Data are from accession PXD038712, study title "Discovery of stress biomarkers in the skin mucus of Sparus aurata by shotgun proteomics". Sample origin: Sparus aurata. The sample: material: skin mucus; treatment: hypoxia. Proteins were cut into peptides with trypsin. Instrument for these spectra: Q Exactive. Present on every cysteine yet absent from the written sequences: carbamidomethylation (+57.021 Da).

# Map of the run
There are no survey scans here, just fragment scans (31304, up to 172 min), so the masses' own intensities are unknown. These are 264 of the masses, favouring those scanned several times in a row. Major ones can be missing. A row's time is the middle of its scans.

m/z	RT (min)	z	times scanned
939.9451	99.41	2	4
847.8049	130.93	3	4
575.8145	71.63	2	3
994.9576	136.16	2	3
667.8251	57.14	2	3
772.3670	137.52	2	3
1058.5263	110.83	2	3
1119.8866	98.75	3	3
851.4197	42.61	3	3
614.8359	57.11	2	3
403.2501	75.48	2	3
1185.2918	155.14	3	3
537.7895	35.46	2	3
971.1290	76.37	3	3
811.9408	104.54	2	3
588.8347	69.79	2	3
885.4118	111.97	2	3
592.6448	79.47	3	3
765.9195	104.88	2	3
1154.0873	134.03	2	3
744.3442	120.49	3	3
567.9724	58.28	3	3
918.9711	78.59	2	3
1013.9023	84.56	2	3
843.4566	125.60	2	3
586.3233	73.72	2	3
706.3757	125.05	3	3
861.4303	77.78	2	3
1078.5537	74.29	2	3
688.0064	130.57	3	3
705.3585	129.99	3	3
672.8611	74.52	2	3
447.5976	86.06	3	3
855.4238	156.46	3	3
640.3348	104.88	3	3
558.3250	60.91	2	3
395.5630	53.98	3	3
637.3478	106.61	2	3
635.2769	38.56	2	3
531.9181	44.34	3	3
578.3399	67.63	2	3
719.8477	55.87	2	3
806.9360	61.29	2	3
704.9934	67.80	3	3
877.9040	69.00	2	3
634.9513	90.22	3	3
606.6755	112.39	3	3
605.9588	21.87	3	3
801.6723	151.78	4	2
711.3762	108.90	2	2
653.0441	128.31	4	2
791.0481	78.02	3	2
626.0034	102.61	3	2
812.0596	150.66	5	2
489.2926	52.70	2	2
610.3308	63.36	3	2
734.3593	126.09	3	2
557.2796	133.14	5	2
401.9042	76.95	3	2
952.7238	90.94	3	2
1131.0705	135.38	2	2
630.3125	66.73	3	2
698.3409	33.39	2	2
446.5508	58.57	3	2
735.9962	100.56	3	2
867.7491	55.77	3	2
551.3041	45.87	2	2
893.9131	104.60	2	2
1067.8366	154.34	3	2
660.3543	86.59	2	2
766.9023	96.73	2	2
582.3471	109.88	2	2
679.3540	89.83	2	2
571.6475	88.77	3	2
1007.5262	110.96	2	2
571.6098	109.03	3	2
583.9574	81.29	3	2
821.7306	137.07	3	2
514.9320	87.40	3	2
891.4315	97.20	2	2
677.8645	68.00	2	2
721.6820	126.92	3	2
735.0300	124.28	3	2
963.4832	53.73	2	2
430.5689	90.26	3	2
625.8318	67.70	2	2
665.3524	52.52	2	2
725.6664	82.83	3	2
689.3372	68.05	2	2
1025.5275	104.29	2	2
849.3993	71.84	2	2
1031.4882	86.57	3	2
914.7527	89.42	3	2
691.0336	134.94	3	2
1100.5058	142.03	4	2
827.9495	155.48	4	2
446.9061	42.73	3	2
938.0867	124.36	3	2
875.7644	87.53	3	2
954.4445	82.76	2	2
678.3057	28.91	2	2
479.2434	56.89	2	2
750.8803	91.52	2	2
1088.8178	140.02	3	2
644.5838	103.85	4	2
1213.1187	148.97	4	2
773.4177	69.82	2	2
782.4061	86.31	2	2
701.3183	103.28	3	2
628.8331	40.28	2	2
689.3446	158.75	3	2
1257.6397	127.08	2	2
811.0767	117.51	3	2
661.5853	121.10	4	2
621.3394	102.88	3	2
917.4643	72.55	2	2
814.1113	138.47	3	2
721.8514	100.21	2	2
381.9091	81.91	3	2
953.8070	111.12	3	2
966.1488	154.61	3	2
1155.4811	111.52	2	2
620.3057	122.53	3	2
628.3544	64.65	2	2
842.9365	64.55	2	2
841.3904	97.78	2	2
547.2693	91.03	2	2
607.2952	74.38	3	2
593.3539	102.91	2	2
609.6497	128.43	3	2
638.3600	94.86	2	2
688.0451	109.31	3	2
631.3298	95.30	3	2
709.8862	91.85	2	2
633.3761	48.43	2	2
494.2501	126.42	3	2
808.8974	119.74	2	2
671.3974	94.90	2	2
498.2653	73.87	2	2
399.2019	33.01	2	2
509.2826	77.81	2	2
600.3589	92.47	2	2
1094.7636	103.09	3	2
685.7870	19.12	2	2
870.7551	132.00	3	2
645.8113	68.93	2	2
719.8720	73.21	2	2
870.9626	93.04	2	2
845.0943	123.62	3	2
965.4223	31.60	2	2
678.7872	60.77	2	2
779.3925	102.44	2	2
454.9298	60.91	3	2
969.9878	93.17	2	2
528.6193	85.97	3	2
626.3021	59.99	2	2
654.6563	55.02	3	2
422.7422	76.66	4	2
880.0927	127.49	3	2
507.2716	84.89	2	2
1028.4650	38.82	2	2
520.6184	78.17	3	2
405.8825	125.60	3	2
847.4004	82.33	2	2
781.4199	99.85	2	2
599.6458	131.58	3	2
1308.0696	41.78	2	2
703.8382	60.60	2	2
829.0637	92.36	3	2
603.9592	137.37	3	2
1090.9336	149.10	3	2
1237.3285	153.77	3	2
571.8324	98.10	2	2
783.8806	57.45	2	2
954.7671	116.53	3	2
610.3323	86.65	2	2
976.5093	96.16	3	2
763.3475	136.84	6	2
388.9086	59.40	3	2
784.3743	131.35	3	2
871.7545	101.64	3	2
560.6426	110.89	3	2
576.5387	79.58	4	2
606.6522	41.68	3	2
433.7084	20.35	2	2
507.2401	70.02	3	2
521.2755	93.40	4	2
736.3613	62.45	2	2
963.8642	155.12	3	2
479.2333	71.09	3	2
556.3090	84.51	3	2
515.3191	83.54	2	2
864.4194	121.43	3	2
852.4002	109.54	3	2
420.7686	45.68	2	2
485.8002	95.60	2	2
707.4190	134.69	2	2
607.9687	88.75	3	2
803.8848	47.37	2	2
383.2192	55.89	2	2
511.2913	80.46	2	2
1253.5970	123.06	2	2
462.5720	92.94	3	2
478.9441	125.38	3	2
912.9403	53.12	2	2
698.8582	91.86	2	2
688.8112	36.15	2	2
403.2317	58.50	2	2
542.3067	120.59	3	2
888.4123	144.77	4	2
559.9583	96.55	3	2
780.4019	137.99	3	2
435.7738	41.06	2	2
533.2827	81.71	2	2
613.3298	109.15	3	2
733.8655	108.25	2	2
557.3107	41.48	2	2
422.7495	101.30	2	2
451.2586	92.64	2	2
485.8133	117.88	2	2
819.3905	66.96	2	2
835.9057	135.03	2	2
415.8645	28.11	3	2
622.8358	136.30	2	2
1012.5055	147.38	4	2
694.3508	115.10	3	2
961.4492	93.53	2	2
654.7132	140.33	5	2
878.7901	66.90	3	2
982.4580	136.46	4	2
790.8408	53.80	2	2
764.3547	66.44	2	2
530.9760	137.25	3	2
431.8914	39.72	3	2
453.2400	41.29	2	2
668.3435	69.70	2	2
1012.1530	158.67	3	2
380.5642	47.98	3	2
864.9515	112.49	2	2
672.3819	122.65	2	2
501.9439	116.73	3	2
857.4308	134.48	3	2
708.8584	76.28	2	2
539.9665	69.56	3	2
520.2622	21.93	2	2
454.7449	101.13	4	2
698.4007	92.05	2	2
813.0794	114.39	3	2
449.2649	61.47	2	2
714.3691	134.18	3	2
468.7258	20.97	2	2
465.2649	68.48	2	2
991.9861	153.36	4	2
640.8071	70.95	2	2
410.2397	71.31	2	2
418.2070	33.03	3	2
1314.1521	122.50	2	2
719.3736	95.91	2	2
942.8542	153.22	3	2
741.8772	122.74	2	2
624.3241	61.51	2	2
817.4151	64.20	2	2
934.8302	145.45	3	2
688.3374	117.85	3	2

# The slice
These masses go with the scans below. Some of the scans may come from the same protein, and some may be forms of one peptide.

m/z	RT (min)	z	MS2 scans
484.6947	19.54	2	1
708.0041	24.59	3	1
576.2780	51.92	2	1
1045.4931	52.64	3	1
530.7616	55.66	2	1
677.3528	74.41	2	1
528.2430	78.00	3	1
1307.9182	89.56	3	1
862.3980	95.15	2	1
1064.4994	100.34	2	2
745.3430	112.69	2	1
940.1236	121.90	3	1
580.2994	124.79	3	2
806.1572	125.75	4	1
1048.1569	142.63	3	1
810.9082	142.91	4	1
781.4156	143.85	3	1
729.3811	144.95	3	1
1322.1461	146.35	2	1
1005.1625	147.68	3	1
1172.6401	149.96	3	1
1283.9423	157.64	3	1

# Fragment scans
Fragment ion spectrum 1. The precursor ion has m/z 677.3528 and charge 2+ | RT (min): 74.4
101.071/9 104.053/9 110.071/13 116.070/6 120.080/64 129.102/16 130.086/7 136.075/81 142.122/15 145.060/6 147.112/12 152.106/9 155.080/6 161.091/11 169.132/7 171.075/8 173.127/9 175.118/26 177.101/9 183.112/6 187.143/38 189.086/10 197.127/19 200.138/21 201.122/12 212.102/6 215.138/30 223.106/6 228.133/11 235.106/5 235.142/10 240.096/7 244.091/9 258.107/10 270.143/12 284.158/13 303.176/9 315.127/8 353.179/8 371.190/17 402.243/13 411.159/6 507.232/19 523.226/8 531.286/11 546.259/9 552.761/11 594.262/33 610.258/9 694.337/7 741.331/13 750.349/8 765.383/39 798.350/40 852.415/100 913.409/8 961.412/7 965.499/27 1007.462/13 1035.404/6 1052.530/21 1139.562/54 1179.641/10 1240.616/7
Proposed sequence: LTSSLSSFEVQR
How sure: 99%
Source protein: Tubulin folding cofactor B (TBCB, A0A671VWR8)
What each peak is:
101.071/9[imm Q] 104.053/9[?] 110.071/13[?] 116.070/6[?] 120.080/64[imm F] 129.102/16[?] 130.086/7[?] 136.075/81[?] 142.122/15[?] 145.060/6[?] 147.112/12[?] 152.106/9[?] 155.080/6[?] 161.091/11[int TS-CO] 169.132/7[?] 171.075/8[int TS-H2O] 173.127/9[int SL-CO] 175.118/26[y1] 177.101/9[?] 183.112/6[int SL-H2O] 187.143/38[a2] 189.086/10[int TS] 197.127/19[b2-H2O] 200.138/21[int VQ-CO] 201.122/12[int SL] 212.102/6[?] 215.138/30[b2] 223.106/6[?] 228.133/11[int VQ] 235.106/5[int SF] 235.142/10[?] 240.096/7[?] 244.091/9[?] 258.107/10[?] 270.143/12[?] 284.158/13[b3-H2O] 303.176/9[y2] 315.127/8[?] 353.179/8[?] 371.190/17[b4-H2O] 402.243/13[y3] 411.159/6[?] 507.232/19[?] 523.226/8[?] 531.286/11[y4] 546.259/9[?] 552.761/11[?] 594.262/33[?] 610.258/9[?] 694.337/7[?] 741.331/13[?] 750.349/8[?] 765.383/39[y6] 798.350/40[?] 852.415/100[y7] 913.409/8[?] 961.412/7[?] 965.499/27[y8] 1007.462/13[?] 1035.404/6[?] 1052.530/21[y9] 1139.562/54[y10] 1179.641/10[?] 1240.616/7[y11]

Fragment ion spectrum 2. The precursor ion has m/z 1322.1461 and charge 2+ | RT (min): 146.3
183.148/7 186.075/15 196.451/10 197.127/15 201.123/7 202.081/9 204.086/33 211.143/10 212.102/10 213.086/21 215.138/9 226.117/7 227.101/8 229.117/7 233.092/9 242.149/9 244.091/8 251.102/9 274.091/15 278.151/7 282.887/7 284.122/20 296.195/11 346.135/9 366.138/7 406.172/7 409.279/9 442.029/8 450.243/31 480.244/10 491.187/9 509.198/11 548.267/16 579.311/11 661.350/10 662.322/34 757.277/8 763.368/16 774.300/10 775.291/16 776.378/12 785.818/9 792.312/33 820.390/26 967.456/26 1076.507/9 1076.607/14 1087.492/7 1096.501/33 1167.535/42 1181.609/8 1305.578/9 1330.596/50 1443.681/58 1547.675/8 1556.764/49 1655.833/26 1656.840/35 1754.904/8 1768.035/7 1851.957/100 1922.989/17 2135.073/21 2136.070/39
Proposed sequence: YSGSNPDAPVVILYAEFGTPDFQR
How sure: 99%
Source protein: UDP-glucose ceramide glucosyltransferase-like 1 (UGGT1, A0A671YMB6)
What each peak is:
183.148/7[?] 186.075/15[?] 196.451/10[?] 197.127/15[int PV] 201.123/7[?] 202.081/9[int SN] 204.086/33[?] 211.143/10[?] 212.102/10[int NP] 213.086/21[int PD] 215.138/9[?] 226.117/7[?] 227.101/8[?] 229.117/7[?] 233.092/9[b2-H2O] 242.149/9[?] 244.091/8[?] 251.102/9[b2] 274.091/15[?] 278.151/7[?] 282.887/7[?] 284.122/20[int PDA] 296.195/11[int PVV] 346.135/9[int SGSN] 366.138/7[?] 406.172/7[?] 409.279/9[int PVVI] 442.029/8[?] 450.243/31[y3] 480.244/10[int PDAPV] 491.187/9[b5-H2O] 509.198/11[b5] 548.267/16[?] 579.311/11[int PDAPVV] 661.350/10[?] 662.322/34[y5] 757.277/8[?] 763.368/16[y6] 774.300/10[b8-H2O] 775.291/16[b8-NH3] 776.378/12[?] 785.818/9[?] 792.312/33[b8] 820.390/26[y7] 967.456/26[y8] 1076.507/9[?] 1076.607/14[?] 1087.492/7[b11] 1096.501/33[y9] 1167.535/42[y10] 1181.609/8[?] 1305.578/9[?] 1330.596/50[y11] 1443.681/58[y12] 1547.675/8[?] 1556.764/49[y13] 1655.833/26[y14] 1656.840/35[y14 isotope] 1754.904/8[y15] 1768.035/7[?] 1851.957/100[y16] 1922.989/17[y17] 2135.073/21[y19] 2136.070/39[y19 isotope]

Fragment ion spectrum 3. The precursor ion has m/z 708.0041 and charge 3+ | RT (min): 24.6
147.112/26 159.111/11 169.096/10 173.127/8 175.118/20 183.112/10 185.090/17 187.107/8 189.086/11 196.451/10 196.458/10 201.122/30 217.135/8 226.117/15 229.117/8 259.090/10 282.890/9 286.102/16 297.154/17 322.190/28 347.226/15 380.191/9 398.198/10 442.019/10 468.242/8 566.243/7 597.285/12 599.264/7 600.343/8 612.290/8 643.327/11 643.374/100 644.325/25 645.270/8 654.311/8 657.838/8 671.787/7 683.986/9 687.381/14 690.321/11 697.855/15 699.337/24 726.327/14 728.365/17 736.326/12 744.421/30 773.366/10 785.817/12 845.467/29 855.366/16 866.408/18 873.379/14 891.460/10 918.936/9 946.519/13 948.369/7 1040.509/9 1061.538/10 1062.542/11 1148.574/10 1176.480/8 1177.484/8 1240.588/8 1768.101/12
Proposed sequence: EVKEEEETSDTTTPQATVK
How sure: 99%
Source protein: histone acetyltransferase (EP300, A0A671TZT9)
What each peak is:
147.112/26[y1] 159.111/11[?] 169.096/10[?] 173.127/8[?] 175.118/20[?] 183.112/10[?] 185.090/17[?] 187.107/8[?] 189.086/11[int TS] 196.451/10[?] 196.458/10[?] 201.122/30[a2] 217.135/8[?] 226.117/15[int PQ] 229.117/8[b2] 259.090/10[int EE] 282.890/9[?] 286.102/16[?] 297.154/17[int PQA] 322.190/28[y6 2+] 347.226/15[y3] 380.191/9[?] 398.198/10[int TPQA] 442.019/10[?] 468.242/8[b4-H2O] 566.243/7[?] 597.285/12[b5-H2O] 599.264/7[?] 600.343/8[?] 612.290/8[?] 643.327/11[?] 643.374/100[y6] 644.325/25[?] 645.270/8[?] 654.311/8[?] 657.838/8[?] 671.787/7[?] 683.986/9[?] 687.381/14[?] 690.321/11[?] 697.855/15[?] 699.337/24[?] 726.327/14[b6-H2O] 728.365/17[?] 736.326/12[?] 744.421/30[y7] 773.366/10[?] 785.817/12[?] 845.467/29[y8] 855.366/16[b7-H2O] 866.408/18[?] 873.379/14[b7] 891.460/10[?] 918.936/9[?] 946.519/13[y9] 948.369/7[?] 1040.509/9[?] 1061.538/10[y10] 1062.542/11[y10 isotope] 1148.574/10[y11] 1176.480/8[b10] 1177.484/8[b10 isotope] 1240.588/8[?] 1768.101/12[?]

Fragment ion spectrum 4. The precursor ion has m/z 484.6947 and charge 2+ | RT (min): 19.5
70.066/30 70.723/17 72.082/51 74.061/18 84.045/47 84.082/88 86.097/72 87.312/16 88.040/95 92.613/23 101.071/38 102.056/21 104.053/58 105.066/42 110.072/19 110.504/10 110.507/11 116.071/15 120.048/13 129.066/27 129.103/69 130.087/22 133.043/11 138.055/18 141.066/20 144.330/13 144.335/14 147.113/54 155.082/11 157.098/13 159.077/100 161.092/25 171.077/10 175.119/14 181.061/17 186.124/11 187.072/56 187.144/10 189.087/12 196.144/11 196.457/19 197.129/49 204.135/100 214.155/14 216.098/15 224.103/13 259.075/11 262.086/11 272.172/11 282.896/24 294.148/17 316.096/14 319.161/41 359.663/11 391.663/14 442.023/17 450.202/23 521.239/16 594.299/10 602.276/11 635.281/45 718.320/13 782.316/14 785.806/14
Proposed sequence: DAM(ox)NAMN(deam)GK
How sure: 99%
Source protein: Cold inducible RNA binding protein a (cirbpa, A0A671WTP3)
What each peak is:
70.066/30[?] 70.723/17[?] 72.082/51[?] 74.061/18[?] 84.045/47[?] 84.082/88[imm K-NH3] 86.097/72[?] 87.312/16[?] 88.040/95[a1] 92.613/23[?] 101.071/38[?] 102.056/21[?] 104.053/58[imm M] 105.066/42[?] 110.072/19[?] 110.504/10[?] 110.507/11[?] 116.071/15[?] 120.048/13[?] 129.066/27[?] 129.103/69[y1-H2O] 130.087/22[y1-NH3] 133.043/11[?] 138.055/18[?] 141.066/20[?] 144.330/13[?] 144.335/14[?] 147.113/54[y1] 155.082/11[?] 157.098/13[?] 159.077/100[a2] 161.092/25[?] 171.077/10[?] 175.119/14[?] 181.061/17[?] 186.124/11[y2-H2O] 187.072/56[b2] 187.144/10[?] 189.087/12[?] 196.144/11[?] 196.457/19[?] 197.129/49[?] 204.135/100[y2] 214.155/14[?] 216.098/15[?] 224.103/13[?] 259.075/11[?] 262.086/11[?] 272.172/11[?] 282.896/24[?] 294.148/17[?] 316.096/14[b3-H2O] 319.161/41[y3] 359.663/11[y7-CH4SO 2+] 391.663/14[y7 2+] 442.023/17[?] 450.202/23[y4] 521.239/16[y5] 594.299/10[?] 602.276/11[?] 635.281/45[y6] 718.320/13[y7-CH4SO] 782.316/14[y7] 785.806/14[?]

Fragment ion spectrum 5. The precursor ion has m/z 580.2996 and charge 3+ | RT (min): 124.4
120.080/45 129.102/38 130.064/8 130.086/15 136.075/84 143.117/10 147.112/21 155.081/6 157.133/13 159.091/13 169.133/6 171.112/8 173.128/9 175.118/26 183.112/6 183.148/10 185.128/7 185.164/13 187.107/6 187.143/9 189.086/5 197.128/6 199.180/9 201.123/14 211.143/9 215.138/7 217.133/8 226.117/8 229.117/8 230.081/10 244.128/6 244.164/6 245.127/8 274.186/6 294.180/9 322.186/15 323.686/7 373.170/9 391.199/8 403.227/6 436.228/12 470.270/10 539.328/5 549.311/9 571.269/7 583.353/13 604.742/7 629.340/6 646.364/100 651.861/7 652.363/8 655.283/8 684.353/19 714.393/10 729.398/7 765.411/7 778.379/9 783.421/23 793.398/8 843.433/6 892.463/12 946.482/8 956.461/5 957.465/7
Proposed sequence: DKEPTIVYM(ox)PLFNR
How sure: 98%
Source protein: Cytosolic phospholipase A2 gamma-like (LOC115595921, A0A671V3Z8)
What each peak is:
120.080/45[imm F] 129.102/38[?] 130.064/8[?] 130.086/15[?] 136.075/84[imm Y] 143.117/10[?] 147.112/21[?] 155.081/6[?] 157.133/13[?] 159.091/13[?] 169.133/6[?] 171.112/8[?] 173.128/9[?] 175.118/26[y1] 183.112/6[?] 183.148/10[int PL-CO] 185.128/7[?] 185.164/13[?] 187.107/6[?] 187.143/9[int TI-CO] 189.086/5[?] 197.128/6[int TI-H2O] 199.180/9[?] 201.123/14[?] 211.143/9[int PL] 215.138/7[int TI] 217.133/8[?] 226.117/8[b2-H2O] 229.117/8[?] 230.081/10[?] 244.128/6[b2] 244.164/6[?] 245.127/8[?] 274.186/6[?] 294.180/9[?] 322.186/15[?] 323.686/7[y5 2+] 373.170/9[b3] 391.199/8[?] 403.227/6[?] 436.228/12[y3] 470.270/10[?] 539.328/5[?] 549.311/9[y4] 571.269/7[b5] 583.353/13[?] 604.742/7[?] 629.340/6[y5-NH3] 646.364/100[y5] 651.861/7[?] 652.363/8[?] 655.283/8[?] 684.353/19[b6] 714.393/10[?] 729.398/7[y6-CH4SO] 765.411/7[b7-H2O] 778.379/9[?] 783.421/23[b7] 793.398/8[y6] 843.433/6[?] 892.463/12[y7-CH4SO] 946.482/8[b8] 956.461/5[y7] 957.465/7[?]

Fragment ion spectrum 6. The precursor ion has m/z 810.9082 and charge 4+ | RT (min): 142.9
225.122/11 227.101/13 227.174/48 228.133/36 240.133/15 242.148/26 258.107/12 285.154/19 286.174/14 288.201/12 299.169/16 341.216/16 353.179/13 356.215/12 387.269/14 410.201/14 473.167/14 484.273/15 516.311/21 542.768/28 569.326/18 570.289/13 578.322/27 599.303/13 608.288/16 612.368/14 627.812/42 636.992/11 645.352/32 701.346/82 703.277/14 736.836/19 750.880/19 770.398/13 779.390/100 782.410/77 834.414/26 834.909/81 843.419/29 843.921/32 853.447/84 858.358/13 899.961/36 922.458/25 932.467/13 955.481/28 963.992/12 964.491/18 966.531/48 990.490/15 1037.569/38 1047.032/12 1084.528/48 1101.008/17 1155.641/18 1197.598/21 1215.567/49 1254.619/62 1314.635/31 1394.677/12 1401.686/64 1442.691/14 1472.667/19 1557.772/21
Proposed sequence: LLEQKPEMDMVQLQGVFGCALAHEEVIR
How sure: 99%
Source protein: Cytosolic phospholipase A2 gamma-like (LOC115595921, A0A671V3Z8)
What each peak is:
225.122/11[?] 227.101/13[int PE] 227.174/48[b2] 228.133/36[int VQ] 240.133/15[?] 242.148/26[int QL] 258.107/12[int EQ] 285.154/19[y7 3+] 286.174/14[?] 288.201/12[y2] 299.169/16[int LQG] 341.216/16[int VQL] 353.179/13[?] 356.215/12[b3] 387.269/14[y3] 410.201/14[?] 473.167/14[int PEMD] 484.273/15[b4] 516.311/21[y4] 542.768/28[b9 2+] 569.326/18[?] 570.289/13[?] 578.322/27[?] 599.303/13[y10 2+] 608.288/16[b10 2+] 612.368/14[b5] 627.812/42[y11 2+] 636.992/11[?] 645.352/32[y5] 701.346/82[y12 2+] 703.277/14[int PEMDMV] 736.836/19[?] 750.880/19[y13 2+] 770.398/13[?] 779.390/100[y14 2+] 782.410/77[y6] 834.414/26[y15-H2O 2+] 834.909/81[y15-NH3 2+] 843.419/29[y15 2+] 843.921/32[y15 2+ isotope] 853.447/84[y7] 858.358/13[?] 899.961/36[y16 2+] 922.458/25[?] 932.467/13[?] 955.481/28[y17-NH3 2+] 963.992/12[y17 2+] 964.491/18[y17 2+ isotope] 966.531/48[y8] 990.490/15[?] 1037.569/38[y9] 1047.032/12[?] 1084.528/48[b9] 1101.008/17[?] 1155.641/18[?] 1197.598/21[y10] 1215.567/49[b10] 1254.619/62[y11] 1314.635/31[b11] 1394.677/12[?] 1401.686/64[y12] 1442.691/14[b12] 1472.667/19[?] 1557.772/21[y14]

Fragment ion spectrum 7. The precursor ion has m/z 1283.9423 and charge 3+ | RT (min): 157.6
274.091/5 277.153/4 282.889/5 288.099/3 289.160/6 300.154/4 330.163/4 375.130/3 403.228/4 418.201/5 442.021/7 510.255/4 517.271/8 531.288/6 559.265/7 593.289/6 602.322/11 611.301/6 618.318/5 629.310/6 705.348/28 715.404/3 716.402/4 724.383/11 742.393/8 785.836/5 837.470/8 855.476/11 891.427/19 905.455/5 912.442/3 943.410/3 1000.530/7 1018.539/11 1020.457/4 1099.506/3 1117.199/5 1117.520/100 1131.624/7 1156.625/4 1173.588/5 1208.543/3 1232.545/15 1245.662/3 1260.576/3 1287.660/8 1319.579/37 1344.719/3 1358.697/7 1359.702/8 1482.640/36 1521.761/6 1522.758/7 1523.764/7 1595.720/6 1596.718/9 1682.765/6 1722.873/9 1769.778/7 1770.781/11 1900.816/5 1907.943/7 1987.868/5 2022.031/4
Proposed sequence: EGLLDTLLYLGGVSGSTWSMSSLYSDPEWSTNLDR
How sure: 99%
Source protein: Cytosolic phospholipase A2 gamma-like (LOC115595921, A0A671V3Z8)
What each peak is:
274.091/5[?] 277.153/4[int LY] 282.889/5[?] 288.099/3[?] 289.160/6[?] 300.154/4[b3] 330.163/4[int LDT] 375.130/3[?] 403.228/4[y3] 418.201/5[?] 442.021/7[?] 510.255/4[b5-H2O] 517.271/8[y4] 531.288/6[?] 559.265/7[y9 2+] 593.289/6[?] 602.322/11[?] 611.301/6[b6-H2O] 618.318/5[y5] 629.310/6[b6] 705.348/28[y6] 715.404/3[?] 716.402/4[?] 724.383/11[b7-H2O] 742.393/8[b7] 785.836/5[?] 837.470/8[b8-H2O] 855.476/11[b8] 891.427/19[y7] 905.455/5[?] 912.442/3[?] 943.410/3[?] 1000.530/7[b9-H2O] 1018.539/11[b9] 1020.457/4[y8] 1099.506/3[y9-H2O] 1117.199/5[?] 1117.520/100[y9] 1131.624/7[b10] 1156.625/4[?] 1173.588/5[?] 1208.543/3[?] 1232.545/15[y10] 1245.662/3[b12] 1260.576/3[?] 1287.660/8[?] 1319.579/37[y11] 1344.719/3[b13] 1358.697/7[?] 1359.702/8[?] 1482.640/36[y12] 1521.761/6[?] 1522.758/7[?] 1523.764/7[?] 1595.720/6[y13] 1596.718/9[y13 isotope] 1682.765/6[y14] 1722.873/9[?] 1769.778/7[y15] 1770.781/11[y15 isotope] 1900.816/5[y16] 1907.943/7[?] 1987.868/5[y17] 2022.031/4[?]

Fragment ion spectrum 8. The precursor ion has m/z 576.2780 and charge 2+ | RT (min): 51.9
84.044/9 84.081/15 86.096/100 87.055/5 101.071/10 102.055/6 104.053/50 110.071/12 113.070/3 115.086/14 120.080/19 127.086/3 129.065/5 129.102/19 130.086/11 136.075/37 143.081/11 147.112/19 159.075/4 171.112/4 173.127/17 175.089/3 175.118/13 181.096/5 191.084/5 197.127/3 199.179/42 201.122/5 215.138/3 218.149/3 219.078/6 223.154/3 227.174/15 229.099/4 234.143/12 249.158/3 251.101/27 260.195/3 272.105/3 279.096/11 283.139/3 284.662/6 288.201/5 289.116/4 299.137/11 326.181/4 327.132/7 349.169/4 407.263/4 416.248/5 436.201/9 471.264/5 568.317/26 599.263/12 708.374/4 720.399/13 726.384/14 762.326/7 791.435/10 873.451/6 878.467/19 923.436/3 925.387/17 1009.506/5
Proposed sequence: DYFGTPPAQR
How sure: 99%
Source protein: Cyanocobalamin reductase / alkylcobalamin dealkylase (MMACHC, A0A671VB24)
What each peak is:
84.044/9[imm Q-NH3] 84.081/15[?] 86.096/100[?] 87.055/5[?] 101.071/10[imm Q] 102.055/6[?] 104.053/50[?] 110.071/12[?] 113.070/3[?] 115.086/14[?] 120.080/19[imm F] 127.086/3[?] 129.065/5[?] 129.102/19[?] 130.086/11[?] 136.075/37[imm Y] 143.081/11[?] 147.112/19[?] 159.075/4[?] 171.112/4[?] 173.127/17[?] 175.089/3[?] 175.118/13[y1] 181.096/5[?] 191.084/5[?] 197.127/3[?] 199.179/42[?] 201.122/5[?] 215.138/3[?] 218.149/3[?] 219.078/6[?] 223.154/3[?] 227.174/15[?] 229.099/4[?] 234.143/12[?] 249.158/3[?] 251.101/27[a2] 260.195/3[?] 272.105/3[?] 279.096/11[b2] 283.139/3[?] 284.662/6[y5 2+] 288.201/5[?] 289.116/4[?] 299.137/11[?] 326.181/4[y6-H2O 2+] 327.132/7[?] 349.169/4[?] 407.263/4[?] 416.248/5[?] 436.201/9[?] 471.264/5[y4] 568.317/26[y5] 599.263/12[?] 708.374/4[y7-H2O] 720.399/13[?] 726.384/14[y7] 762.326/7[?] 791.435/10[?] 873.451/6[y8] 878.467/19[?] 923.436/3[?] 925.387/17[?] 1009.506/5[?]

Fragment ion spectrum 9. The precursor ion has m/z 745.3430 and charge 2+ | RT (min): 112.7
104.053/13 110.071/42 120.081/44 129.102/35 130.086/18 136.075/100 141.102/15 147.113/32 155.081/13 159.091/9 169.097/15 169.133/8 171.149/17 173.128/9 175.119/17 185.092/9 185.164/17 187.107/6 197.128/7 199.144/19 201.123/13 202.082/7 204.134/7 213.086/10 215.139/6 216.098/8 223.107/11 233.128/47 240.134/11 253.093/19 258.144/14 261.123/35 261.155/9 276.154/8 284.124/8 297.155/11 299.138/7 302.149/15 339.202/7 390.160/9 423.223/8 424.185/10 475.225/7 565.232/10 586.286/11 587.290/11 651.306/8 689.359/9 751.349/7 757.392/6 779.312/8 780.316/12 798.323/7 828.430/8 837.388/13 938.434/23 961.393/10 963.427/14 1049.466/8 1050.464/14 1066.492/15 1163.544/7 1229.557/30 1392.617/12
Proposed sequence: PYYQTWEEFAR
How sure: 99%
Source protein: Signal recognition particle 9 kDa protein (SRP9, A0A671TW16)
What each peak is:
104.053/13[?] 110.071/42[?] 120.081/44[imm F] 129.102/35[?] 130.086/18[?] 136.075/100[imm Y] 141.102/15[?] 147.113/32[?] 155.081/13[?] 159.091/9[imm W] 169.097/15[?] 169.133/8[?] 171.149/17[?] 173.128/9[?] 175.119/17[y1] 185.092/9[?] 185.164/17[?] 187.107/6[?] 197.128/7[?] 199.144/19[?] 201.123/13[?] 202.082/7[?] 204.134/7[?] 213.086/10[?] 215.139/6[?] 216.098/8[?] 223.107/11[?] 233.128/47[a2] 240.134/11[?] 253.093/19[?] 258.144/14[?] 261.123/35[b2] 261.155/9[?] 276.154/8[?] 284.124/8[?] 297.155/11[?] 299.138/7[?] 302.149/15[?] 339.202/7[?] 390.160/9[?] 423.223/8[?] 424.185/10[b3] 475.225/7[?] 565.232/10[?] 586.286/11[?] 587.290/11[?] 651.306/8[y5] 689.359/9[?] 751.349/7[?] 757.392/6[?] 779.312/8[?] 780.316/12[?] 798.323/7[?] 828.430/8[?] 837.388/13[y6] 938.434/23[y7] 961.393/10[?] 963.427/14[?] 1049.466/8[y8-NH3] 1050.464/14[?] 1066.492/15[y8] 1163.544/7[?] 1229.557/30[y9] 1392.617/12[y10]

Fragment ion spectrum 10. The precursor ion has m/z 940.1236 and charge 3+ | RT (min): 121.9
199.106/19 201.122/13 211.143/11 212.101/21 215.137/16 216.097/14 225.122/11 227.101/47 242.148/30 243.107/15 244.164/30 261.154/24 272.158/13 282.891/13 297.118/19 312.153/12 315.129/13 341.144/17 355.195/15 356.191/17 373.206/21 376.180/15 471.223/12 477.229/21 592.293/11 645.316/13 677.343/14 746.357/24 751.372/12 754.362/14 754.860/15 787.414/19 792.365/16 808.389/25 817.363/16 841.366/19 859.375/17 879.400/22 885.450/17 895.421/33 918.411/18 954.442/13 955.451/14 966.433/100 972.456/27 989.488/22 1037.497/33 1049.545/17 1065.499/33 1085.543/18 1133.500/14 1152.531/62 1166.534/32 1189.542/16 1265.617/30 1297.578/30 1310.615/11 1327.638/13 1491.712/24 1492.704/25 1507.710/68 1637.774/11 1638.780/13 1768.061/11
Proposed sequence: EGQSQDTLLLQNPELSVSSDSLTDNK
How sure: 99%
Source protein: Uncharacterized LOC115573344 (apol1, A0A671WG68)
What each peak is:
199.106/19[?] 201.122/13[?] 211.143/11[?] 212.101/21[?] 215.137/16[?] 216.097/14[?] 225.122/11[?] 227.101/47[?] 242.148/30[?] 243.107/15[?] 244.164/30[?] 261.154/24[y2] 272.158/13[?] 282.891/13[?] 297.118/19[b3-H2O] 312.153/12[?] 315.129/13[b3] 341.144/17[int NPE] 355.195/15[?] 356.191/17[int LQN] 373.206/21[?] 376.180/15[y3] 471.223/12[?] 477.229/21[y4] 592.293/11[?] 645.316/13[?] 677.343/14[y6] 746.357/24[y14 2+] 751.372/12[?] 754.362/14[?] 754.860/15[?] 787.414/19[?] 792.365/16[y7] 808.389/25[?] 817.363/16[?] 841.366/19[b8-H2O] 859.375/17[b8] 879.400/22[y8] 885.450/17[?] 895.421/33[?] 918.411/18[?] 954.442/13[b9-H2O] 955.451/14[b9-H2O isotope] 966.433/100[y9] 972.456/27[b9] 989.488/22[?] 1037.497/33[?] 1049.545/17[?] 1065.499/33[y10] 1085.543/18[b10] 1133.500/14[?] 1152.531/62[y11] 1166.534/32[?] 1189.542/16[?] 1265.617/30[y12] 1297.578/30[?] 1310.615/11[b12-NH3] 1327.638/13[b12] 1491.712/24[y14] 1492.704/25[y14 isotope] 1507.710/68[?] 1637.774/11[?] 1638.780/13[?] 1768.061/11[?]

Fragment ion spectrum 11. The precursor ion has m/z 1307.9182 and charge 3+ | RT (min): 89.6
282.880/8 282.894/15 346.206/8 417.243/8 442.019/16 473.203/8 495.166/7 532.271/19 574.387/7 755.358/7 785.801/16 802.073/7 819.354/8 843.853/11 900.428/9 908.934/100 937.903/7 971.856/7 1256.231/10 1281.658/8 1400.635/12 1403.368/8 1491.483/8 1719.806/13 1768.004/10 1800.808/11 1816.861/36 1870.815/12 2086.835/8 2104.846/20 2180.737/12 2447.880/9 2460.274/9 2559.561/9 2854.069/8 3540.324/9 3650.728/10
Proposed sequence: none found

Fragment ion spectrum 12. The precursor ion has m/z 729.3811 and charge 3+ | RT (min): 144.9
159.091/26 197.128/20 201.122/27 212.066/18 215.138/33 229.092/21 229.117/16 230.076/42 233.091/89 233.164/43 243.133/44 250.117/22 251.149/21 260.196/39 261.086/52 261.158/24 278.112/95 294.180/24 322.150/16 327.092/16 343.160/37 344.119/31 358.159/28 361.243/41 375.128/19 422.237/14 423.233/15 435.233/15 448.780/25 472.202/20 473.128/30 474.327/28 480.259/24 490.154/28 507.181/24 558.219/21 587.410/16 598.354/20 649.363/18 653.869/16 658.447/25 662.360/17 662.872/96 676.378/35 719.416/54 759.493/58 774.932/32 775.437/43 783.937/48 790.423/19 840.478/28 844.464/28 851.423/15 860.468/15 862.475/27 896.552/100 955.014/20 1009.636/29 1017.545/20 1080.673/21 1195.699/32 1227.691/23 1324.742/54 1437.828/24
Proposed sequence: YNNDLELEDAIHTAILTLK
How sure: 99%
Source protein: Proteasome subunit alpha type (PSMA2, A0A671WDG8)
What each peak is:
159.091/26[?] 197.128/20[int LT-H2O] 201.122/27[int DL-CO] 212.066/18[?] 215.138/33[int LT] 229.092/21[int NN] 229.117/16[int DL] 230.076/42[int ND] 233.091/89[?] 233.164/43[?] 243.133/44[int LE] 250.117/22[a2] 251.149/21[int IH] 260.196/39[y2] 261.086/52[b2-NH3] 261.158/24[?] 278.112/95[b2] 294.180/24[?] 322.150/16[?] 327.092/16[?] 343.160/37[int NDL] 344.119/31[int NND] 358.159/28[int DLE] 361.243/41[y3] 375.128/19[b3-NH3] 422.237/14[?] 423.233/15[int AIHT] 435.233/15[?] 448.780/25[y8 2+] 472.202/20[int NDLE] 473.128/30[?] 474.327/28[y4] 480.259/24[?] 490.154/28[b4-NH3] 507.181/24[b4] 558.219/21[?] 587.410/16[y5] 598.354/20[y11 2+] 649.363/18[?] 653.869/16[y12-H2O 2+] 658.447/25[y6] 662.360/17[?] 662.872/96[y12 2+] 676.378/35[?] 719.416/54[y13 2+] 759.493/58[y7] 774.932/32[y14-H2O 2+] 775.437/43[y14-H2O 2+ isotope] 783.937/48[y14 2+] 790.423/19[?] 840.478/28[y15 2+] 844.464/28[?] 851.423/15[?] 860.468/15[?] 862.475/27[?] 896.552/100[y8] 955.014/20[y17 2+] 1009.636/29[y9] 1017.545/20[?] 1080.673/21[y10] 1195.699/32[y11] 1227.691/23[?] 1324.742/54[y12] 1437.828/24[y13]

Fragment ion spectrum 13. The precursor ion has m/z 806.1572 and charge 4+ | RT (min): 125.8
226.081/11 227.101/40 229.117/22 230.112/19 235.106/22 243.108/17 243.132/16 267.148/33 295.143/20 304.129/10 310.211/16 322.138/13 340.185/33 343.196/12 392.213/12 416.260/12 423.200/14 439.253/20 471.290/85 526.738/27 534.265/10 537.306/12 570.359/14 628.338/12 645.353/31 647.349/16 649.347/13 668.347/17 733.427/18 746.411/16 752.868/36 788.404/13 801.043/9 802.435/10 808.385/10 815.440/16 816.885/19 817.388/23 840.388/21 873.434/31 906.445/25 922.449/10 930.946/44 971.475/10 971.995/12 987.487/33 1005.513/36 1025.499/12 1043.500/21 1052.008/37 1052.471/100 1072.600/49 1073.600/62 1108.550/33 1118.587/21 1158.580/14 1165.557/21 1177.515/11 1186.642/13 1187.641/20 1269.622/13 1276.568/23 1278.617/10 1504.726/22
Proposed sequence: no peptide assigned

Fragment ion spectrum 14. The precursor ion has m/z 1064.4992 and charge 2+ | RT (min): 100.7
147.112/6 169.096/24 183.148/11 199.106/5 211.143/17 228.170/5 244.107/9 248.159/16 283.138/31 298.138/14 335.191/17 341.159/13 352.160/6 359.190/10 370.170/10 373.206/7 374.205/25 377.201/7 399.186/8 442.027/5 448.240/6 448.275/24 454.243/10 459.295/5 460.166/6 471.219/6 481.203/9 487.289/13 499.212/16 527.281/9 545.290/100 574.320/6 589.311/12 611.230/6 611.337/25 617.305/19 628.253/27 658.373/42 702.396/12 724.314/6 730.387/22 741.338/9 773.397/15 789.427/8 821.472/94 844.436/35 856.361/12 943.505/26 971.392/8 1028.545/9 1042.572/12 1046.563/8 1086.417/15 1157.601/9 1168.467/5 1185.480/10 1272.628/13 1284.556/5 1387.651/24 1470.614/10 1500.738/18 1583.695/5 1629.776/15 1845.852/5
Proposed sequence: PANSEELDDDVVADLPAETK
How sure: 90%
Source protein: Calpain-1 catalytic subunit (CAPN1, A0A671V5F1)
What each peak is:
147.112/6[y1] 169.096/24[b2] 183.148/11[int LP-CO] 199.106/5[?] 211.143/17[int LP] 228.170/5[?] 244.107/9[?] 248.159/16[y2] 283.138/31[b3] 298.138/14[int PAE] 335.191/17[?] 341.159/13[?] 352.160/6[b4-H2O] 359.190/10[y3-H2O] 370.170/10[b4] 373.206/7[?] 374.205/25[?] 377.201/7[y3] 399.186/8[int PAET] 442.027/5[?] 448.240/6[y4] 448.275/24[?] 454.243/10[?] 459.295/5[?] 460.166/6[int NSEE] 471.219/6[a5] 481.203/9[b5-H2O] 487.289/13[?] 499.212/16[b5] 527.281/9[y5-H2O] 545.290/100[y5] 574.320/6[?] 589.311/12[?] 611.230/6[b6-NH3] 611.337/25[?] 617.305/19[?] 628.253/27[b6] 658.373/42[y6] 702.396/12[?] 724.314/6[b7-NH3] 730.387/22[?] 741.338/9[b7] 773.397/15[y7] 789.427/8[?] 821.472/94[?] 844.436/35[y8] 856.361/12[b8] 943.505/26[y9] 971.392/8[b9] 1028.545/9[?] 1042.572/12[y10] 1046.563/8[?] 1086.417/15[b10] 1157.601/9[y11] 1168.467/5[b11-NH3] 1185.480/10[b11] 1272.628/13[y12] 1284.556/5[b12] 1387.651/24[y13] 1470.614/10[b14] 1500.738/18[y14] 1583.695/5[b15] 1629.776/15[y15] 1845.852/5[y17]

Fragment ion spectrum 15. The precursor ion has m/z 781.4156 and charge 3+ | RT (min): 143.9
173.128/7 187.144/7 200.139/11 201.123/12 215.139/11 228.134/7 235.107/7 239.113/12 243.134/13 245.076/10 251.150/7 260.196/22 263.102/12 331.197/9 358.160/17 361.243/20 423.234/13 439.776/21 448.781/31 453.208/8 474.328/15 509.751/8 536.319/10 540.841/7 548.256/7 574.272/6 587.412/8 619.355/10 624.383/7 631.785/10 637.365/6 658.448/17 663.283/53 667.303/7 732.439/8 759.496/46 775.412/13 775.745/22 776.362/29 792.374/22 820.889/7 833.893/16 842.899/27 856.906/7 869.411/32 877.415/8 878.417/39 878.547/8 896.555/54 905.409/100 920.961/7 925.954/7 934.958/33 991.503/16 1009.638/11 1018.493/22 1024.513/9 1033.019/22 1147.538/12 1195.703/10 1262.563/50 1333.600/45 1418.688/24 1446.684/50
Against scan 12, the neutral mass is about 156.10 Da heavier. The peaks in common include that scan's y4, y5, y6, y7, y8, y8 2+, y9 and y11. Shifted by that mass: scan 12's b4 to 663.283 (b5 here).
Proposed sequence: RYNNDLELEDAIHTAILTLK
How sure: 99%
Source protein: Proteasome subunit alpha type (PSMA2, A0A671WDG8)
What each peak is:
173.128/7[?] 187.144/7[int LT-CO] 200.139/11[?] 201.123/12[?] 215.139/11[int LT] 228.134/7[?] 235.107/7[?] 239.113/12[int HT] 243.134/13[int LE] 245.076/10[int ED] 251.150/7[int IH] 260.196/22[y2] 263.102/12[?] 331.197/9[?] 358.160/17[int DLE] 361.243/20[y3] 423.234/13[int AIHT] 439.776/21[y8-H2O 2+] 448.781/31[y8 2+] 453.208/8[b7 2+] 474.328/15[y4] 509.751/8[b8 2+] 536.319/10[?] 540.841/7[y10 2+] 548.256/7[b4] 574.272/6[b9 2+] 587.412/8[y5] 619.355/10[?] 624.383/7[?] 631.785/10[b10 2+] 637.365/6[?] 658.448/17[y6] 663.283/53[b5] 667.303/7[b11 2+] 732.439/8[?] 759.496/46[y7] 775.412/13[precursor-H2O 3+] 775.745/22[precursor-NH3 3+] 776.362/29[b6] 792.374/22[b13 2+] 820.889/7[?] 833.893/16[b14-H2O 2+] 842.899/27[b14 2+] 856.906/7[?] 869.411/32[b15-H2O 2+] 877.415/8[a7] 878.417/39[b15 2+] 878.547/8[y8-H2O] 896.555/54[y8] 905.409/100[b7] 920.961/7[?] 925.954/7[b16-H2O 2+] 934.958/33[b16 2+] 991.503/16[b17 2+] 1009.638/11[y9] 1018.493/22[b8] 1024.513/9[?] 1033.019/22[b18-H2O 2+] 1147.538/12[b9] 1195.703/10[y11] 1262.563/50[b10] 1333.600/45[b11] 1418.688/24[a12] 1446.684/50[b12]

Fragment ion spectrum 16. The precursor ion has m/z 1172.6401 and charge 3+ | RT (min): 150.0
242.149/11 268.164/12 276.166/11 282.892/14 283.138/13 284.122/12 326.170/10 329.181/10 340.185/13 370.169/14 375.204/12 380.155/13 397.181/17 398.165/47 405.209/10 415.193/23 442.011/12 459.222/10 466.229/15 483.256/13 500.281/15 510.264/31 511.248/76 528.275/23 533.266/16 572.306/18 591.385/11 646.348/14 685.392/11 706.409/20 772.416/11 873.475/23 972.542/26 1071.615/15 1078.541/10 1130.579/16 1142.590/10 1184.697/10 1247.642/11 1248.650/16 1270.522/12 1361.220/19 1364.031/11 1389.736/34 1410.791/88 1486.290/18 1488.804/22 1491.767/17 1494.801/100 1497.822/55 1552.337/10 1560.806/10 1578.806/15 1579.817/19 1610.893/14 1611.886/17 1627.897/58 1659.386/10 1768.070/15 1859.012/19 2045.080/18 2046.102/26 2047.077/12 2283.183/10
Proposed sequence: QATNLPLGPIIDTHGETFLSPELVVNLLQETR
How sure: 90%
Source protein: Exocyst complex component 5 (EXOC5, A0A671UQN4)
What each peak is:
242.149/11[int LQ] 268.164/12[int PLG] 276.166/11[y2] 282.892/14[?] 283.138/13[b3-H2O] 284.122/12[b3-NH3] 326.170/10[?] 329.181/10[int TNL] 340.185/13[int PEL] 370.169/14[?] 375.204/12[?] 380.155/13[?] 397.181/17[b4-H2O] 398.165/47[b4-NH3] 405.209/10[y3] 415.193/23[b4] 442.011/12[?] 459.222/10[?] 466.229/15[?] 483.256/13[?] 500.281/15[a5] 510.264/31[b5-H2O] 511.248/76[b5-NH3] 528.275/23[b5] 533.266/16[y4] 572.306/18[?] 591.385/11[int PLGPII] 646.348/14[y5] 685.392/11[?] 706.409/20[?] 772.416/11[?] 873.475/23[y7] 972.542/26[y8] 1071.615/15[y9] 1078.541/10[?] 1130.579/16[?] 1142.590/10[?] 1184.697/10[y10] 1247.642/11[y22-NH3 2+] 1248.650/16[?] 1270.522/12[?] 1361.220/19[y24 2+] 1364.031/11[?] 1389.736/34[y25 2+] 1410.791/88[y12] 1486.290/18[y27-NH3 2+] 1488.804/22[?] 1491.767/17[?] 1494.801/100[y27 2+] 1497.822/55[y13] 1552.337/10[?] 1560.806/10[?] 1578.806/15[?] 1579.817/19[?] 1610.893/14[y14] 1611.886/17[y14 isotope] 1627.897/58[?] 1659.386/10[?] 1768.070/15[?] 1859.012/19[y16] 2045.080/18[y18] 2046.102/26[?] 2047.077/12[?] 2283.183/10[y20]

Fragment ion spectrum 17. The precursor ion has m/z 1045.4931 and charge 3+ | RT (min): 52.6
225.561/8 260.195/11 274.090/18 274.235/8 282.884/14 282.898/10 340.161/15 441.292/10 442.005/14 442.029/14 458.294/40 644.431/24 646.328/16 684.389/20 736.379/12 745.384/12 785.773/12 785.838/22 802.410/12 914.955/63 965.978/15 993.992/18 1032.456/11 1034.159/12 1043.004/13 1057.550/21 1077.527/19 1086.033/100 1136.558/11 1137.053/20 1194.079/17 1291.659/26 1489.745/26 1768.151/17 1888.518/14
Proposed sequence: GFGGSSQQNTPSGTPQNPTPHGQSTPEPTLK
How sure: 90%
Source protein: Mediator of RNA polymerase II transcription subunit 1 (MED1, A0A671Y7B6)
What each peak is:
225.561/8[?] 260.195/11[y2] 274.090/18[?] 274.235/8[?] 282.884/14[?] 282.898/10[?] 340.161/15[int PQN] 441.292/10[?] 442.005/14[?] 442.029/14[?] 458.294/40[y4] 644.431/24[?] 646.328/16[y12 2+] 684.389/20[y6] 736.379/12[y14-H2O 2+] 745.384/12[y14 2+] 785.773/12[?] 785.838/22[?] 802.410/12[y15 2+] 914.955/63[y17 2+] 965.978/15[?] 993.992/18[y19 2+] 1032.456/11[?] 1034.159/12[?] 1043.004/13[?] 1057.550/21[y10] 1077.527/19[y21-NH3 2+] 1086.033/100[y21 2+] 1136.558/11[y22 2+] 1137.053/20[y22 2+ isotope] 1194.079/17[?] 1291.659/26[y12] 1489.745/26[y14] 1768.151/17[?] 1888.518/14[?]

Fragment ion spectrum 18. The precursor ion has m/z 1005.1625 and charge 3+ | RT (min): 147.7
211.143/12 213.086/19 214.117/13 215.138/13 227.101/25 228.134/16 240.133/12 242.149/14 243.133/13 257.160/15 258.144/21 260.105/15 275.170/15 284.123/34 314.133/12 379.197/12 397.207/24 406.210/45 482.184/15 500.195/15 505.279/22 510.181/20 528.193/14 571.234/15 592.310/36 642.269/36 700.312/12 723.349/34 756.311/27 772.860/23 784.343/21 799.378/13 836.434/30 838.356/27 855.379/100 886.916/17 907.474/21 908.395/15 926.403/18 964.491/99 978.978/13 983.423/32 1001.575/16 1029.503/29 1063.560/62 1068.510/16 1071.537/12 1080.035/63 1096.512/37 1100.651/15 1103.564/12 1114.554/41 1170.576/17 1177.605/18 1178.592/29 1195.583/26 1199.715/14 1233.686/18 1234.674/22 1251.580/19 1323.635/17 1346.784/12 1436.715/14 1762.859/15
Proposed sequence: NVPDASEAAPPTTPESSEGIVGALMSVMQK
How sure: 90%
Source protein: WASP actin nucleation promoting factor (WAS, A0A671WDW1)
What each peak is:
211.143/12[?] 213.086/19[int PD] 214.117/13[b2] 215.138/13[?] 227.101/25[int PE] 228.134/16[int VGA] 240.133/12[int AAP] 242.149/14[int GAL] 243.133/13[?] 257.160/15[y2-H2O] 258.144/21[y2-NH3] 260.105/15[int MQ] 275.170/15[y2] 284.123/34[int PDA] 314.133/12[int PES] 379.197/12[?] 397.207/24[int PPTT] 406.210/45[y3] 482.184/15[?] 500.195/15[int PDASE] 505.279/22[y4] 510.181/20[?] 528.193/14[?] 571.234/15[int PDASEA] 592.310/36[y5] 642.269/36[?] 700.312/12[?] 723.349/34[y6] 756.311/27[?] 772.860/23[?] 784.343/21[b8] 799.378/13[?] 836.434/30[y7] 838.356/27[b9-NH3] 855.379/100[b9] 886.916/17[?] 907.474/21[y8] 908.395/15[?] 926.403/18[?] 964.491/99[y9] 978.978/13[?] 983.423/32[?] 1001.575/16[?] 1029.503/29[?] 1063.560/62[y10] 1068.510/16[?] 1071.537/12[?] 1080.035/63[y21 2+] 1096.512/37[?] 1100.651/15[?] 1103.564/12[?] 1114.554/41[?] 1170.576/17[?] 1177.605/18[?] 1178.592/29[?] 1195.583/26[?] 1199.715/14[?] 1233.686/18[?] 1234.674/22[?] 1251.580/19[b13] 1323.635/17[?] 1346.784/12[?] 1436.715/14[?] 1762.859/15[y17]

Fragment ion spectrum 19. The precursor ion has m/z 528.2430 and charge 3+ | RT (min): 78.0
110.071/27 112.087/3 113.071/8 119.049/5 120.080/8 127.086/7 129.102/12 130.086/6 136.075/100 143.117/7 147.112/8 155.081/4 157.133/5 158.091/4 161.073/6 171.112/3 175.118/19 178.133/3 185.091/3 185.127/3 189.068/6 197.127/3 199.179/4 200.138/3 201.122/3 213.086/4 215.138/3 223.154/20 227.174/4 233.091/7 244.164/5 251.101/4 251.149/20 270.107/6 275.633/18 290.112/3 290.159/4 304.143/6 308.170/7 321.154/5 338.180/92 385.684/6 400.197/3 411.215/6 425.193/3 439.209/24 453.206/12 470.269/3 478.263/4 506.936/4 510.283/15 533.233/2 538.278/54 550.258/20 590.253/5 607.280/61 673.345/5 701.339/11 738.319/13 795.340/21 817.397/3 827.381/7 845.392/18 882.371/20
Proposed sequence: HIGMVYSGMGPDYR
How sure: 99%
Source protein: Proteasome subunit alpha type (PSMA2, A0A671WDG8)
What each peak is:
110.071/27[imm H] 112.087/3[imm R-NH3] 113.071/8[?] 119.049/5[?] 120.080/8[?] 127.086/7[int GP-CO] 129.102/12[?] 130.086/6[?] 136.075/100[imm Y] 143.117/7[int IG-CO] 147.112/8[?] 155.081/4[int GP] 157.133/5[?] 158.091/4[y1-NH3] 161.073/6[int GM-CO] 171.112/3[int IG] 175.118/19[y1] 178.133/3[?] 185.091/3[int PD-CO] 185.127/3[?] 189.068/6[int GM] 197.127/3[?] 199.179/4[?] 200.138/3[?] 201.122/3[?] 213.086/4[int PD] 215.138/3[?] 223.154/20[a2] 227.174/4[?] 233.091/7[int YS-H2O] 244.164/5[?] 251.101/4[int YS] 251.149/20[b2] 270.107/6[int GPD] 275.633/18[y4 2+] 290.112/3[?] 290.159/4[b3-H2O] 304.143/6[y5 2+] 308.170/7[b3] 321.154/5[y2-NH3] 338.180/92[y2] 385.684/6[b7-H2O 2+] 400.197/3[?] 411.215/6[a4] 425.193/3[?] 439.209/24[b4] 453.206/12[y3] 470.269/3[?] 478.263/4[?] 506.936/4[?] 510.283/15[a5] 533.233/2[y4-NH3] 538.278/54[b5] 550.258/20[y4] 590.253/5[y5-NH3] 607.280/61[y5] 673.345/5[a6] 701.339/11[b6] 738.319/13[y6] 795.340/21[y7] 817.397/3[a8] 827.381/7[b8-H2O] 845.392/18[b8] 882.371/20[y8]

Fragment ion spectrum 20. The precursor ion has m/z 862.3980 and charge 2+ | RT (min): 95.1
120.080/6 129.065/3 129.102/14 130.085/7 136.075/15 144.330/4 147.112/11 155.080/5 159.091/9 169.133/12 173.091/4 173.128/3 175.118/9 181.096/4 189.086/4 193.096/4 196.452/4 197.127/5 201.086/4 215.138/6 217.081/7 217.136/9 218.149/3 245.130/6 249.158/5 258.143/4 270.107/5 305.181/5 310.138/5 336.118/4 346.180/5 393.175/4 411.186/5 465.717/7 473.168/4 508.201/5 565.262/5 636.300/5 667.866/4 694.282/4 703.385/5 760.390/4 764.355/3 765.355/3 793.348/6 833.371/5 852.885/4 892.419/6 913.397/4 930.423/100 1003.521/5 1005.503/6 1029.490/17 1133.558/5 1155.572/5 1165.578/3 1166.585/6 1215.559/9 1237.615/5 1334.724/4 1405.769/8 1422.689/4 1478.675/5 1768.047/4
Proposed sequence: LMTDEQLQQAMESAK selected as M+1
How sure: 90%
Source protein: Mitochondrial ribosomal protein S22 (MRPS22, A0A671VUU2)
What each peak is:
120.080/6[?] 129.065/3[?] 129.102/14[y1-H2O] 130.085/7[y1-NH3] 136.075/15[?] 144.330/4[?] 147.112/11[y1] 155.080/5[?] 159.091/9[?] 169.133/12[?] 173.091/4[?] 173.128/3[?] 175.118/9[?] 181.096/4[?] 189.086/4[?] 193.096/4[?] 196.452/4[?] 197.127/5[?] 201.086/4[?] 215.138/6[?] 217.081/7[?] 217.136/9[a2] 218.149/3[y2] 245.130/6[b2] 249.158/5[?] 258.143/4[?] 270.107/5[?] 305.181/5[y3] 310.138/5[?] 336.118/4[?] 346.180/5[b3] 393.175/4[?] 411.186/5[?] 465.717/7[?] 473.168/4[?] 508.201/5[?] 565.262/5[y5] 636.300/5[y6] 667.866/4[?] 694.282/4[?] 703.385/5[?] 760.390/4[?] 764.355/3[y7] 765.355/3[y7 isotope] 793.348/6[?] 833.371/5[?] 852.885/4[precursor-H2O 2+] 892.419/6[y8] 913.397/4[?] 930.423/100[?] 1003.521/5[?] 1005.503/6[y9] 1029.490/17[?] 1133.558/5[y10] 1155.572/5[?] 1165.578/3[?] 1166.585/6[?] 1215.559/9[?] 1237.615/5[?] 1334.724/4[?] 1405.769/8[?] 1422.689/4[?] 1478.675/5[y13] 1768.047/4[?]

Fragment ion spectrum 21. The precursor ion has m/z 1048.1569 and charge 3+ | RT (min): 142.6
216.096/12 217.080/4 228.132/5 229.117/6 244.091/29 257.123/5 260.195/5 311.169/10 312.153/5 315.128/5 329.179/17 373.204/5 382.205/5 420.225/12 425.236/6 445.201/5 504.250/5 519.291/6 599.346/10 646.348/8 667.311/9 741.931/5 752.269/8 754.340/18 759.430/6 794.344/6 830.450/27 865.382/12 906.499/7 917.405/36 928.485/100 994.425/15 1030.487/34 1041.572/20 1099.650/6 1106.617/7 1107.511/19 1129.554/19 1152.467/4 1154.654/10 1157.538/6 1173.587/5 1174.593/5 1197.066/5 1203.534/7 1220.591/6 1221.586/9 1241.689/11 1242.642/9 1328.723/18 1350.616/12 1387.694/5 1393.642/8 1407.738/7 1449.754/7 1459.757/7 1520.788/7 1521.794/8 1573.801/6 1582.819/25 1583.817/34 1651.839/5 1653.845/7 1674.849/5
Proposed sequence: GADISEENSEGGLHVDLAQIIEACDVCLK
How sure: 90%
Source protein: Eukaryotic translation initiation factor 3 subunit M (EIF3M, A0A671VKU3)
What each peak is:
216.096/12[a3] 217.080/4[?] 228.132/5[?] 229.117/6[?] 244.091/29[b3] 257.123/5[?] 260.195/5[y2] 311.169/10[?] 312.153/5[?] 315.128/5[?] 329.179/17[?] 373.204/5[?] 382.205/5[?] 420.225/12[y3] 425.236/6[?] 445.201/5[?] 504.250/5[?] 519.291/6[y4] 599.346/10[?] 646.348/8[?] 667.311/9[?] 741.931/5[?] 752.269/8[?] 754.340/18[?] 759.430/6[?] 794.344/6[y6] 830.450/27[?] 865.382/12[y7] 906.499/7[?] 917.405/36[?] 928.485/100[?] 994.425/15[y8] 1030.487/34[?] 1041.572/20[?] 1099.650/6[?] 1106.617/7[?] 1107.511/19[y9] 1129.554/19[?] 1152.467/4[?] 1154.654/10[?] 1157.538/6[?] 1173.587/5[?] 1174.593/5[?] 1197.066/5[?] 1203.534/7[?] 1220.591/6[y10] 1221.586/9[y10 isotope] 1241.689/11[?] 1242.642/9[?] 1328.723/18[?] 1350.616/12[?] 1387.694/5[?] 1393.642/8[y25 2+] 1407.738/7[?] 1449.754/7[?] 1459.757/7[?] 1520.788/7[?] 1521.794/8[?] 1573.801/6[?] 1582.819/25[?] 1583.817/34[?] 1651.839/5[?] 1653.845/7[?] 1674.849/5[?]

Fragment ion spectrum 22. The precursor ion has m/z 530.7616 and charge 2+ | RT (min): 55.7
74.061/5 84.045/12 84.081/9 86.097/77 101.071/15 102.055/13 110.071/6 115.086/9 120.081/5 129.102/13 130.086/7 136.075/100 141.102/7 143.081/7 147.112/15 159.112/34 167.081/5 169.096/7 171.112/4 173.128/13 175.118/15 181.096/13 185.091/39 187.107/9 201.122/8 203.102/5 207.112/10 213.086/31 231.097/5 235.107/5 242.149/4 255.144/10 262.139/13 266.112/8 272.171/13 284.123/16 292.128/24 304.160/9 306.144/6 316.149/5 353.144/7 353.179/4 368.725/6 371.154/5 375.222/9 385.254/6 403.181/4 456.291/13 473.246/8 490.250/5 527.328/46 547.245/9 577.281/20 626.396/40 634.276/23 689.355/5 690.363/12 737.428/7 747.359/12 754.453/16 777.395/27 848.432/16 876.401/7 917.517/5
Proposed sequence: DPASLSDLDK
How sure: 99%
Source protein: Cytosolic phospholipase A2 gamma-like (LOC115595921, A0A671V3Z8)
What each peak is:
74.061/5[?] 84.045/12[?] 84.081/9[imm K-NH3] 86.097/77[imm L/I] 101.071/15[?] 102.055/13[?] 110.071/6[?] 115.086/9[?] 120.081/5[?] 129.102/13[y1-H2O] 130.086/7[y1-NH3] 136.075/100[?] 141.102/7[?] 143.081/7[?] 147.112/15[y1] 159.112/34[?] 167.081/5[?] 169.096/7[?] 171.112/4[?] 173.128/13[?] 175.118/15[?] 181.096/13[?] 185.091/39[a2] 187.107/9[?] 201.122/8[?] 203.102/5[?] 207.112/10[?] 213.086/31[b2] 231.097/5[?] 235.107/5[?] 242.149/4[?] 255.144/10[?] 262.139/13[y2] 266.112/8[b3-H2O] 272.171/13[?] 284.123/16[b3] 292.128/24[?] 304.160/9[?] 306.144/6[?] 316.149/5[int LSD] 353.144/7[b4-H2O] 353.179/4[?] 368.725/6[?] 371.154/5[b4] 375.222/9[y3] 385.254/6[?] 403.181/4[int SLSD] 456.291/13[?] 473.246/8[y9 2+] 490.250/5[y4] 527.328/46[?] 547.245/9[?] 577.281/20[y5] 626.396/40[?] 634.276/23[?] 689.355/5[?] 690.363/12[y6] 737.428/7[?] 747.359/12[?] 754.453/16[?] 777.395/27[y7] 848.432/16[y8] 876.401/7[?] 917.517/5[?]
Likely co-fragmented peptide: AAYQVAALPR, charge 2, m/z 530.30; its peaks: 143.081 (b2); 175.118 (y1); 272.171 (y2); 306.144 (b3); 385.254 (y3); 456.291 (y4); 527.328 (y5); 626.396 (y6); 754.453 (y7); 917.517 (y8)

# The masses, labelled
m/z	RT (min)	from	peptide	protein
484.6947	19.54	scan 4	DAM(ox)NAMN(deam)GK	cirbpa
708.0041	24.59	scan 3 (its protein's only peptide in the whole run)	EVKEEEETSDTTTPQATVK	EP300 (rests on one peptide)
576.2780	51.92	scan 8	DYFGTPPAQR	MMACHC
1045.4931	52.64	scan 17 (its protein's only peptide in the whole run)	GFGGSSQQNTPSGTPQNPTPHGQSTPEPTLK	MED1 (rests on one peptide)
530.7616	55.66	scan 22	DPASLSDLDK	Cytosolic phospholipase A2 gamma-like (A0A671V3Z8)
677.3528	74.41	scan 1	LTSSLSSFEVQR	TBCB
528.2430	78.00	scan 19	HIGMVYSGMGPDYR	PSMA2
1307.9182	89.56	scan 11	unknown	-
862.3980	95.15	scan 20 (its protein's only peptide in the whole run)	LMTDEQLQQAMESAK selected as M+1	MRPS22 (rests on one peptide)
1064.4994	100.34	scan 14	PANSEELDDDVVADLPAETK	CAPN1
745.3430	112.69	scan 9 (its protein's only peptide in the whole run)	PYYQTWEEFAR	SRP9 (rests on one peptide)
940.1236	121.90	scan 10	EGQSQDTLLLQNPELSVSSDSLTDNK	apol1
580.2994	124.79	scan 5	DKEPTIVYM(ox)PLFNR	Cytosolic phospholipase A2 gamma-like (A0A671V3Z8)
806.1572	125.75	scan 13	unknown	-
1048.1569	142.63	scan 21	GADISEENSEGGLHVDLAQIIEACDVCLK	EIF3M
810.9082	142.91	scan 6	LLEQKPEMDMVQLQGVFGCALAHEEVIR	Cytosolic phospholipase A2 gamma-like (A0A671V3Z8)
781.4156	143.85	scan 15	RYNNDLELEDAIHTAILTLK	PSMA2
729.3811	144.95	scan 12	YNNDLELEDAIHTAILTLK	PSMA2
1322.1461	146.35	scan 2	YSGSNPDAPVVILYAEFGTPDFQR	UGGT1
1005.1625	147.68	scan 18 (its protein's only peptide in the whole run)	NVPDASEAAPPTTPESSEGIVGALMSVMQK	WAS (rests on one peptide)
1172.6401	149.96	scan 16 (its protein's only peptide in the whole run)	QATNLPLGPIIDTHGETFLSPELVVNLLQETR	EXOC5 (rests on one peptide)
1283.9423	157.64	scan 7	EGLLDTLLYLGGVSGSTWSMSSLYSDPEWSTNLDR	Cytosolic phospholipase A2 gamma-like (A0A671V3Z8)

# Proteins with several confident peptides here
- Scans 5, 6, 7 and 22: 4 peptides of Cytosolic phospholipase A2 gamma-like (LOC115595921, A0A671V3Z8). These scans cover residues 106-140, 254-281, 321-330 and 505-518 of its 577 residues.
- Scans 12, 15 and 19: 3 peptides of Proteasome subunit alpha type (PSMA2, A0A671WDG8). These scans cover residues 71-84 and 177-196 of its 234 residues.